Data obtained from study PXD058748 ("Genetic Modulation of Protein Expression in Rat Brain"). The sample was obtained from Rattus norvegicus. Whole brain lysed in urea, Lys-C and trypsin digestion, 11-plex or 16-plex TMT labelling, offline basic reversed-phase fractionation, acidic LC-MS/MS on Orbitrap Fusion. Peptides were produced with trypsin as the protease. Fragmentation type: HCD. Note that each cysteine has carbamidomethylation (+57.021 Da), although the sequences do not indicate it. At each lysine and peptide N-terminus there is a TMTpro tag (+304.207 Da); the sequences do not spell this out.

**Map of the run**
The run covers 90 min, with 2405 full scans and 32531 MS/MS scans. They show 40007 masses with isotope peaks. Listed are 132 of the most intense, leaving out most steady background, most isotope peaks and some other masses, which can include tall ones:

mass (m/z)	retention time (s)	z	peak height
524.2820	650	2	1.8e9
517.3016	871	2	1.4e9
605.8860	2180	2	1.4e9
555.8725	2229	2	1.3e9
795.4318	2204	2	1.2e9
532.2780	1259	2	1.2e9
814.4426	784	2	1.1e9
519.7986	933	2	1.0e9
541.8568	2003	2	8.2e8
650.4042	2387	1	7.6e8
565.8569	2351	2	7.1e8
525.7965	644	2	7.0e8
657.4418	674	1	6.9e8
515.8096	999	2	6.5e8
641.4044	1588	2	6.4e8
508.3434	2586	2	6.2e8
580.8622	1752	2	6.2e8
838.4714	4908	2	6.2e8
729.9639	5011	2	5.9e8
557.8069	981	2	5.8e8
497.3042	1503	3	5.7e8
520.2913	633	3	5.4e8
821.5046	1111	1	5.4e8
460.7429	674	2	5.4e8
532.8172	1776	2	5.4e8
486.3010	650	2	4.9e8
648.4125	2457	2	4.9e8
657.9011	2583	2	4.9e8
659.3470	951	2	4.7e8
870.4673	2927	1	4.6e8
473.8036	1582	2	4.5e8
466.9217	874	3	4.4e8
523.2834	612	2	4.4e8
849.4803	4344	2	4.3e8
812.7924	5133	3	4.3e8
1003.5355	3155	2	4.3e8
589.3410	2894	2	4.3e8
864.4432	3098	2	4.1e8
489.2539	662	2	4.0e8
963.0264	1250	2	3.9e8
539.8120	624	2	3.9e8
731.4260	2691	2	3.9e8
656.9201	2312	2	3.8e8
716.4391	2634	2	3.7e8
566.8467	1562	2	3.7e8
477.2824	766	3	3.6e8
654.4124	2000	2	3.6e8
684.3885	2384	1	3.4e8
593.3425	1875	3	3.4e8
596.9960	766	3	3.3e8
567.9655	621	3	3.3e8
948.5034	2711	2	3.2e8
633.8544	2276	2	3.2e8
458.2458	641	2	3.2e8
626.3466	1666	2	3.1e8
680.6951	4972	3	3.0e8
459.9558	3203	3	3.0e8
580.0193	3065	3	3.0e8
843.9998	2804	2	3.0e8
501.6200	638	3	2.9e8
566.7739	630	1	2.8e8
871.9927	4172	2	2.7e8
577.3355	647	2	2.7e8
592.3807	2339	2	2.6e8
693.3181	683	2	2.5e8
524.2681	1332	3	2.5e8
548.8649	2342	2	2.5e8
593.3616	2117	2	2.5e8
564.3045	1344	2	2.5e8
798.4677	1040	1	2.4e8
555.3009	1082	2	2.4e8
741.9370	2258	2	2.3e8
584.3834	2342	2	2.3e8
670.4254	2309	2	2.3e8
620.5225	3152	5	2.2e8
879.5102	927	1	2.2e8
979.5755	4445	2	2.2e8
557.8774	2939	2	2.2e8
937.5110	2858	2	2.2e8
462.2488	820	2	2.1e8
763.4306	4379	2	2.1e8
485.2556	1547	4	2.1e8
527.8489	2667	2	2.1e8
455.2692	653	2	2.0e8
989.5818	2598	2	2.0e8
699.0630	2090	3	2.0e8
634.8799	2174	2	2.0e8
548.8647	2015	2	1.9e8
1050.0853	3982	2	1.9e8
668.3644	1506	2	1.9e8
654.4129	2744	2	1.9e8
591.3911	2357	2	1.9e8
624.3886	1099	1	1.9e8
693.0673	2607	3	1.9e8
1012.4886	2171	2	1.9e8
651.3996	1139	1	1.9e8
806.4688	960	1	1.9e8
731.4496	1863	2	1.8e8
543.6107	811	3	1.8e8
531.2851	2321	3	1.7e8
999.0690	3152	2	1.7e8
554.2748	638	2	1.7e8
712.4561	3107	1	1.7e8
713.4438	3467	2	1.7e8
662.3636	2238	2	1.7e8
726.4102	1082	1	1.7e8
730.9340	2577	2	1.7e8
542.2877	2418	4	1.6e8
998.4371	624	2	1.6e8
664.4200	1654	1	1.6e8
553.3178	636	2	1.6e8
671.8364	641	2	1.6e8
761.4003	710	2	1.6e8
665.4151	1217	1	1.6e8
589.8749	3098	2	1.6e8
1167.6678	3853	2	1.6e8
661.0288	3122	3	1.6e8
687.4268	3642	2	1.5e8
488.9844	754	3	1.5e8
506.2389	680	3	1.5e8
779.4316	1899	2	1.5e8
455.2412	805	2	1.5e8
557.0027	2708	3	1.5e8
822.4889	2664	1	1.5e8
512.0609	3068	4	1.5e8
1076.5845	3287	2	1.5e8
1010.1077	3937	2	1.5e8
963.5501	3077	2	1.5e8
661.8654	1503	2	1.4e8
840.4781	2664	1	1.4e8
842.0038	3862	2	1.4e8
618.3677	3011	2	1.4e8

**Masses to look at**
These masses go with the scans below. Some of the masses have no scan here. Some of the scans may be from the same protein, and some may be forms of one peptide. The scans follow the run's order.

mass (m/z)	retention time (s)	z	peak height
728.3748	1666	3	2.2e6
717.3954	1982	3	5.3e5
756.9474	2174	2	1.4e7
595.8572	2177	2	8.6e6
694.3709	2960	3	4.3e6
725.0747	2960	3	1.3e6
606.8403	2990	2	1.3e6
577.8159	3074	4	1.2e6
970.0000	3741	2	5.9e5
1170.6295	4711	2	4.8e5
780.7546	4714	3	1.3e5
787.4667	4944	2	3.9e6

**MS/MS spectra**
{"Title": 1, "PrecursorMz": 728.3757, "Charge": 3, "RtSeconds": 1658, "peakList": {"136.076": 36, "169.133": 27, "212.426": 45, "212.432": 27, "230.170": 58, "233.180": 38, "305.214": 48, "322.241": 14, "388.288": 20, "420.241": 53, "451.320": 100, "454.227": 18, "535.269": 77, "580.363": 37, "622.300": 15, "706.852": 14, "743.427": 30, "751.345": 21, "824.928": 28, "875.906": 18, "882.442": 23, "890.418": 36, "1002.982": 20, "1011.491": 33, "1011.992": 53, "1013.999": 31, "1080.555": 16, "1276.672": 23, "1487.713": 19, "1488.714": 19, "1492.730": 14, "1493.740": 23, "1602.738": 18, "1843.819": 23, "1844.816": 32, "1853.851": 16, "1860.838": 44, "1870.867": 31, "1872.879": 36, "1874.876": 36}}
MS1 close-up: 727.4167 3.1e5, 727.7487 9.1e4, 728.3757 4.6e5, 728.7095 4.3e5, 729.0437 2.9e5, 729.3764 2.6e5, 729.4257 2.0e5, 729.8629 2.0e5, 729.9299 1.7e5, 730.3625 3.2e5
Explained peaks:
y1 +K	451.320
y2 +E	580.363
y3 +Y	743.427
y6 +SSY	1080.555
y8 +PV	1276.672
y11^2+ +SER	824.928
y12^2+ +D	882.442
b1 +D	420.241
b2 +D	535.269
b3 +S	622.300
b4 +E	751.345
b5^2+ +R	454.227
b5-NH3	890.418
Imm-Y	136.076
cleaved tag	305.214
Match: DDSERPVSSYYEK (confidence 99%)
Source protein: Jouberin (Ahi1, Q6DTM3)

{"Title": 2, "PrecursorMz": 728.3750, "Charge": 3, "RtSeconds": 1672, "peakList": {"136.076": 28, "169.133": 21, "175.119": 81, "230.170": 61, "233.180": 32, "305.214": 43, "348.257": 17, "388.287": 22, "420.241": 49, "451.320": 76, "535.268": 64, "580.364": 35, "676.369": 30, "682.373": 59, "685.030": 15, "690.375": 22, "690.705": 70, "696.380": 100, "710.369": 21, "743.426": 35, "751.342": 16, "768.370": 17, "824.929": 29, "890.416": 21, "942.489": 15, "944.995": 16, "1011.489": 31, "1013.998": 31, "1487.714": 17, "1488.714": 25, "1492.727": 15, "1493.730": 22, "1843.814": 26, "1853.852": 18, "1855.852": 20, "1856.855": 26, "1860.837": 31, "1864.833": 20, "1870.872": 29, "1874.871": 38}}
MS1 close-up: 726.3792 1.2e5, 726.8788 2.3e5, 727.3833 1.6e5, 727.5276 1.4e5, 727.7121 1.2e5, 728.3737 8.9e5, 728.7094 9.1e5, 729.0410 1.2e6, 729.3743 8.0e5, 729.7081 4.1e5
Same precursor as scan 1 and at about the same time. Shared peaks include scan 1's b1, b2, b4, y1, y2, y3 and y11^2+.
Explained peaks:
y1 +K	451.320
y2 +E	580.364
y3 +Y	743.426
y11^2+	824.929
b1 +D	420.241
b2 +D	535.268
b4 +SE	751.342
b5-NH3	890.416
Imm-Y	136.076
cleaved tag	305.214
Match: DDSERPVSSYYEK (confidence 99%)
Source protein: Jouberin (Ahi1, Q6DTM3)

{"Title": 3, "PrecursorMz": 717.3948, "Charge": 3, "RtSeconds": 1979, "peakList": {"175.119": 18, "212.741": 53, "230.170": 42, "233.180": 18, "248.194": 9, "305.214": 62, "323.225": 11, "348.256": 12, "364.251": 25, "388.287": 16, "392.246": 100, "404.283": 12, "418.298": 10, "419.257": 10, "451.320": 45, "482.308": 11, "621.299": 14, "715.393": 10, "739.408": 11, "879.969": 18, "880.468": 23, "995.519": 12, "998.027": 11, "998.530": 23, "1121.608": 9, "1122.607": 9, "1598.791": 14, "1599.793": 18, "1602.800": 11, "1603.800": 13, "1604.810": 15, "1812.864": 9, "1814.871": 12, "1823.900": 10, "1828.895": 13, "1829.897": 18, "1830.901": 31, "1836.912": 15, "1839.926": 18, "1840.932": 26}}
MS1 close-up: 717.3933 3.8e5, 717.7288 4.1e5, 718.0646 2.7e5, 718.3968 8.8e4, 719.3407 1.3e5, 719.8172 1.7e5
Explained peaks:
y1 +K	451.320
y3 +CQ	739.408
y6 +PWV	1121.608
y12^2+	879.969
b1 +S	392.246
b4 +PPE	715.393
a1	364.251
cleaved tag	305.214
y12^2+ iso1	880.468
y6 iso1	1122.607
Match: SPPEASRPWVCQK (confidence 90%)
Source protein: Signal-induced proliferation-associated 1 like 3 (Sipa1l3, F1LYG2)

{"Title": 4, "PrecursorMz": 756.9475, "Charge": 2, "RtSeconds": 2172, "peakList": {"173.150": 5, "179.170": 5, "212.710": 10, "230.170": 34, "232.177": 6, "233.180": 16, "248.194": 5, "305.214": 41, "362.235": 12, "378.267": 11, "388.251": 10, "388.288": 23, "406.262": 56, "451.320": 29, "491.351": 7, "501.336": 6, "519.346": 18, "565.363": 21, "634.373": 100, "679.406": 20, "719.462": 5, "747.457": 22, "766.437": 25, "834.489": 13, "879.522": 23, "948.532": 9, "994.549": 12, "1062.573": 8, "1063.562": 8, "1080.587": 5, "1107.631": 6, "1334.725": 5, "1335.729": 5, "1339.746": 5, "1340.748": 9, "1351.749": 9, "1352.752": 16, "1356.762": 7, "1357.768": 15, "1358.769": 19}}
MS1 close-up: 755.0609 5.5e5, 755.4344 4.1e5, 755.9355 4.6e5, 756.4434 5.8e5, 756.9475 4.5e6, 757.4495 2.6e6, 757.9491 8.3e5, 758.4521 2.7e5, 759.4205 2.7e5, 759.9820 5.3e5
Explained peaks:
y1 +K	451.320
y2 +N	565.363
y3 +N	679.406
y4 +S	766.437
y5 +L	879.522
y6 +D	994.549
y7 +I	1107.631
b1 +T	406.262
b2 +I	519.346
b3 +D	634.373
b4 +L	747.457
b5 +S	834.489
b6 +N	948.532
b7 +N	1062.573
b2-H2O	501.336
a1	378.267
a2	491.351
a4	719.462
cleaved tag	305.214
Match: TIDLSNNK (confidence 99%)
Source protein: Leucine-rich repeat-containing protein 57 (Lrrc57, Q5FVI3)

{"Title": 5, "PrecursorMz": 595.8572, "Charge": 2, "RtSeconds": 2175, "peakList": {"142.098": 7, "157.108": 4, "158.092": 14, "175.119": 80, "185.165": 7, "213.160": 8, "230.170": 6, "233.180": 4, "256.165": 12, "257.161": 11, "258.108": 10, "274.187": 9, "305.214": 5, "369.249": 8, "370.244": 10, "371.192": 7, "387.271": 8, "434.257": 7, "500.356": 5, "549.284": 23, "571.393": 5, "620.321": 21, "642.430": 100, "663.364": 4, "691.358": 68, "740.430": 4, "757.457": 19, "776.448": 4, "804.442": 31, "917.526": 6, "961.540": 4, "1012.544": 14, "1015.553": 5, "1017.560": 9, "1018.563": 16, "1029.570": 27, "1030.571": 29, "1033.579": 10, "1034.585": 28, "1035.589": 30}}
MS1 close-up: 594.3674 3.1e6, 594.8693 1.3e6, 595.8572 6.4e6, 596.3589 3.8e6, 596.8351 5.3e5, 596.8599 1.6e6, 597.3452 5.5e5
Explained peaks:
y1 +R	175.119
y2 +V	274.187
y3 +L	387.271
y4 +I	500.356
y5 +A	571.393
y6 +A	642.430
y7 +D	757.457
b1 +E	434.257
b2 +D	549.284
b3 +A	620.321
b4 +A	691.358
b5 +I	804.442
b6 +L	917.526
y1-H2O	157.108
y1-NH3	158.092
y2-NH3	257.161
y3-NH3	370.244
y7-NH3	740.430
a4	663.364
a5	776.448
LV-CO internal	185.165
LV internal	213.160
AAI internal	256.165
DAA internal	258.108
AAIL internal	369.249
DAAI internal	371.192
cleaved tag	305.214
Match: EDAAILVR (confidence 99%)
Source protein: Jouberin (Ahi1, Q6DTM3)

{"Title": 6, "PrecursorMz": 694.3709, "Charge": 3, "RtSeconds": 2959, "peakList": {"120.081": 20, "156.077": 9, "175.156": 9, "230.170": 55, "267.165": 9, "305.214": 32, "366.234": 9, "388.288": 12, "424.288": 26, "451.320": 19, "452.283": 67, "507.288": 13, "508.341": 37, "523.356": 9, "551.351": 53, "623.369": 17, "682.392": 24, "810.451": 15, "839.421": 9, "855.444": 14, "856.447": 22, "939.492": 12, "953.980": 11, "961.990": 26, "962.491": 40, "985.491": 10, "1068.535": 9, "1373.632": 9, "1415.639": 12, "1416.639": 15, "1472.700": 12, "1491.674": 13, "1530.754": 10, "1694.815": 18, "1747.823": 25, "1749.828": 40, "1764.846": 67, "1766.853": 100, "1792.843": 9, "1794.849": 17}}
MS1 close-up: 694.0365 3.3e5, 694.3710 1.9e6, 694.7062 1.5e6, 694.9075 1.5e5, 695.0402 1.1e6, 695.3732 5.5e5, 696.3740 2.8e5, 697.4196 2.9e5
Explained peaks:
y1 +K	451.320
y2 +G	508.341
y3 +D	623.369
y6^2+ +FSR	507.288
y10	1530.754
b1 +F	452.283
b2 +V	551.351
b3 +M	682.392
b4 +Q	810.451
b5 +E	939.492
b6 +E	1068.535
a1	424.288
a2	523.356
Imm-F	120.081
cleaved tag	305.214
Match: FVMQEEFSRDGK (confidence 99%)
Source protein: Protein disulfide-isomerase A3 (Pdia3, P11598)

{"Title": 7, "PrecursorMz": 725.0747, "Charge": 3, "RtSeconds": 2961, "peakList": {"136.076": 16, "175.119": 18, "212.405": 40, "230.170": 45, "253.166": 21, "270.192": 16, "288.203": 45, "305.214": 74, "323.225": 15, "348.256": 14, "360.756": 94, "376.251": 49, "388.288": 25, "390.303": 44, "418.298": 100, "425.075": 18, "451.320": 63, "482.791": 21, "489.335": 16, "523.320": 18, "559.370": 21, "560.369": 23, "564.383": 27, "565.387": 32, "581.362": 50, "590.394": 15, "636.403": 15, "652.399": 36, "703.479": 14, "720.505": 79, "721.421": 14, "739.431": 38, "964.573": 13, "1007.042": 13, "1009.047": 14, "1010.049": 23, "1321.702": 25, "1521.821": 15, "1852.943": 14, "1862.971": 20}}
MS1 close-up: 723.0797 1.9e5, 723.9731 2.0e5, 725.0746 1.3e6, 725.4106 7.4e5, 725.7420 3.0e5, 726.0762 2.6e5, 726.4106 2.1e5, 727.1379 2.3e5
Explained peaks:
y1 +K	451.320
y3 +IR	720.505
y3^2+	360.756
y5 +ED	964.573
y5^2+	482.791
y9	1321.702
y11 +SL	1521.821
b1 +L	418.298
b2 +Y	581.362
b3 +A	652.399
b4 +S	739.431
y2-NH3	590.394
y3-NH3	703.479
b4-H2O	721.421
a1	390.303
IR internal	270.192
Imm-Y	136.076
cleaved tag	305.214
Match: LYASLGANDEDIRK (confidence 99%)
Source protein: Armadillo repeat-containing protein 8 (Armc8, F1M943)

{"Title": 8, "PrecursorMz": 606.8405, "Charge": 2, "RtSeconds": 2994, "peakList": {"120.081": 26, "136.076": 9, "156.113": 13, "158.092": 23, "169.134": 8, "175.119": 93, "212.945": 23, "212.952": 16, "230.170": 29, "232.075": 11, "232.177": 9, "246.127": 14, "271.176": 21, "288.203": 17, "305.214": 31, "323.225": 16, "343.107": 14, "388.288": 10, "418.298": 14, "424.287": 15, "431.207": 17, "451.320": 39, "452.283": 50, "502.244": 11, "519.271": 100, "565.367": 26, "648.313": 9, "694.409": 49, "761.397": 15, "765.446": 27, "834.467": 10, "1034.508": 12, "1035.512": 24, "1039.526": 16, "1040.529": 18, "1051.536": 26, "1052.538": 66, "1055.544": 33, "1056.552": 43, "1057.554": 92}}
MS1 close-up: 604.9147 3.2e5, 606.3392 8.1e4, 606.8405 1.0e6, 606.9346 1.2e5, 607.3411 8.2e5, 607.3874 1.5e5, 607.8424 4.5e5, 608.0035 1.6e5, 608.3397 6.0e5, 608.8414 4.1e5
Explained peaks:
y1 +R	175.119
y2 +L	288.203
y4 +AC	519.271
y5 +E	648.313
y6 +I	761.397
b1 +F	452.283
b2 +I	565.367
b3 +E	694.409
b4 +A	765.446
y1-NH3	158.092
y2-NH3	271.176
y3-NH3	431.207
y4-NH3	502.244
a1	424.287
AC internal	232.075
Imm-F	120.081
cleaved tag	305.214
Match: FIEACLR (confidence 99%)
Source protein: Armadillo repeat-containing protein 8 (Armc8, F1M943)

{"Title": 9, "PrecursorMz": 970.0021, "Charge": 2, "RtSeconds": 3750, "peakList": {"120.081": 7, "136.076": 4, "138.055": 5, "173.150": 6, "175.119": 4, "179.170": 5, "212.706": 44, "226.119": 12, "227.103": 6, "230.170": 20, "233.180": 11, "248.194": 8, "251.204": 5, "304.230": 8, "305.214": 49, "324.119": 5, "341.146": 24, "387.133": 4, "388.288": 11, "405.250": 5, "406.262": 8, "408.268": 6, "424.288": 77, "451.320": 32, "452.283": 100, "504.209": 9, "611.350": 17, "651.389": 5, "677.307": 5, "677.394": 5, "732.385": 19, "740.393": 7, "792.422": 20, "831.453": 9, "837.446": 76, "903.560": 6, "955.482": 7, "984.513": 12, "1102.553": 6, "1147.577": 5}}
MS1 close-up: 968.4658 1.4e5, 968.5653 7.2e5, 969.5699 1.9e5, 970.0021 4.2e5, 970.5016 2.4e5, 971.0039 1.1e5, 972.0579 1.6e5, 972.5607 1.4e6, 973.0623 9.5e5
Explained peaks:
y1 +K	451.320
y2 +C	611.350
y3 +E	740.393
y4 +P	837.446
y5 +F	984.513
y6 +Y	1147.577
b1 +F	452.283
b3 +PQ	677.394
b4 +D	792.422
b5 +Y	955.482
b6 +F	1102.553
a1	424.288
PQ internal	226.119
PE internal	227.103
PQD internal	341.146
PEC internal	387.133
PQDY internal	504.209
Imm-F	120.081
Imm-Y	136.076
cleaved tag	305.214
Match: FPQDYFPECK (confidence 99%)
Source protein: Inositol polyphosphate-5-phosphatase A (Inpp5a, D3ZZX1)

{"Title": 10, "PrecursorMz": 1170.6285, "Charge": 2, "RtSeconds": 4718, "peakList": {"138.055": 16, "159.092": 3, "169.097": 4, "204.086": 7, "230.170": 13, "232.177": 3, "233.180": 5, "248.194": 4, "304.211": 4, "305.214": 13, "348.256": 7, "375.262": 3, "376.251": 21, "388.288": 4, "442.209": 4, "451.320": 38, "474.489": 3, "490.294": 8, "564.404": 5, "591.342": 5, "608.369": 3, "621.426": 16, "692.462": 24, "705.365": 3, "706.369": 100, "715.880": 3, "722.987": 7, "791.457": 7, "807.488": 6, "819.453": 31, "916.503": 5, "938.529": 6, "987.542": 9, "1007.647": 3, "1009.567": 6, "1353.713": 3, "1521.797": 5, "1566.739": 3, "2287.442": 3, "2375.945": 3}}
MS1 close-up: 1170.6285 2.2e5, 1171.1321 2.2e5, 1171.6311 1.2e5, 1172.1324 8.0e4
Explained peaks:
y1 +K	451.320
y2 +L	564.404
y3 +G	621.426
y4 +A	692.462
y5 +D	807.488
y6 +M	938.529
y7 +A	1009.567
y10 +WSA	1353.713
y12 +PA	1521.797
b1 +A	376.251
b2 +N	490.294
b3 +T	591.342
b4 +D	706.369
b5 +L	819.453
b6 +P	916.503
b7 +A	987.542
a1	348.256
a5	791.457
PA internal	169.097
PAWS internal	442.209
Imm-W	159.092
cleaved tag	305.214
Match: ANTDLPAWSAAMDAGLK (confidence 99%)
Source protein: Triokinase/FMN cyclase (Tkfc, Q4KLZ6)

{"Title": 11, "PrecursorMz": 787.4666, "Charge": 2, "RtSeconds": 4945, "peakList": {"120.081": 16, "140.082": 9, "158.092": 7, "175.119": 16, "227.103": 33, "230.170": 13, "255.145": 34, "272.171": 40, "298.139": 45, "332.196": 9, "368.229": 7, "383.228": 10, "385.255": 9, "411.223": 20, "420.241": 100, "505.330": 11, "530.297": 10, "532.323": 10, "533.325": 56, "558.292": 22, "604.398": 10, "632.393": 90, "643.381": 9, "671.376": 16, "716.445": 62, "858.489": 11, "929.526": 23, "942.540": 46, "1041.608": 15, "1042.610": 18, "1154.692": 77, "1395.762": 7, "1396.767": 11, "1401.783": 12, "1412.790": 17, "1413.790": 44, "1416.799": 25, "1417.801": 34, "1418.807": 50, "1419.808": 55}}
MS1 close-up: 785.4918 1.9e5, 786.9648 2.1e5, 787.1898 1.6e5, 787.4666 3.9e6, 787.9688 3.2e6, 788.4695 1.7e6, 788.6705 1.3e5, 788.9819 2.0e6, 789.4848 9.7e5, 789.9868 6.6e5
Explained peaks:
y1 +R	175.119
y2 +P	272.171
y3 +L	385.255
y4 +F	532.323
y6 +AL	716.445
y8 +PE	942.540
y9 +V	1041.608
y10 +I	1154.692
b1 +D	420.241
b2 +I	533.325
b3 +V	632.393
b5 +PE	858.489
b6 +A	929.526
b7 +L	1042.610
y1-NH3	158.092
y2-NH3	255.145
y3-NH3	368.229
a2	505.330
a3	604.398
PE internal	227.103
PEA internal	298.139
ALF internal	332.196
PEAL internal	411.223
PEALF internal	558.292
PEALFL internal	671.376
Imm-F	120.081
Match: DIVPEALFLPR (confidence 99%)
Source protein: Cadherin-6 (Cdh6, F1LQP8)

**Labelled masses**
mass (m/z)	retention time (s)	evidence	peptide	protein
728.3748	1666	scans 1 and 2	DDSERPVSSYYEK	Ahi1
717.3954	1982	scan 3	SPPEASRPWVCQK	Sipa1l3
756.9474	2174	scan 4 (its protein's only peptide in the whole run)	TIDLSNNK	Lrrc57 (rests on one peptide)
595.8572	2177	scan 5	EDAAILVR	Ahi1
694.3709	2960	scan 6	FVMQEEFSRDGK	Pdia3
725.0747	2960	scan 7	LYASLGANDEDIRK	Armc8
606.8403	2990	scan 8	FIEACLR	Armc8
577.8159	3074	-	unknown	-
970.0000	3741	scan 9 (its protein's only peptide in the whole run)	FPQDYFPECK	Inpp5a (rests on one peptide)
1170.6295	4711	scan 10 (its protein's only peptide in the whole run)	ANTDLPAWSAAMDAGLK	Tkfc (rests on one peptide)
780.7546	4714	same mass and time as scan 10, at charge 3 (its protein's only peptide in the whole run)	ANTDLPAWSAAMDAGLK	Tkfc (rests on one peptide)
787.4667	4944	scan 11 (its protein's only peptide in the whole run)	DIVPEALFLPR	Cdh6 (rests on one peptide)

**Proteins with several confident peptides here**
- Scans 1, 2 and 5: 2 peptides of Jouberin (Ahi1, Q6DTM3). These scans cover residues 233-245 and 582-589 of its 1047 residues.
- Scans 7 and 8: 2 peptides of Armadillo repeat-containing protein 8 (Armc8, F1M943). These scans cover residues 121-127 and 364-377 of its 673 residues.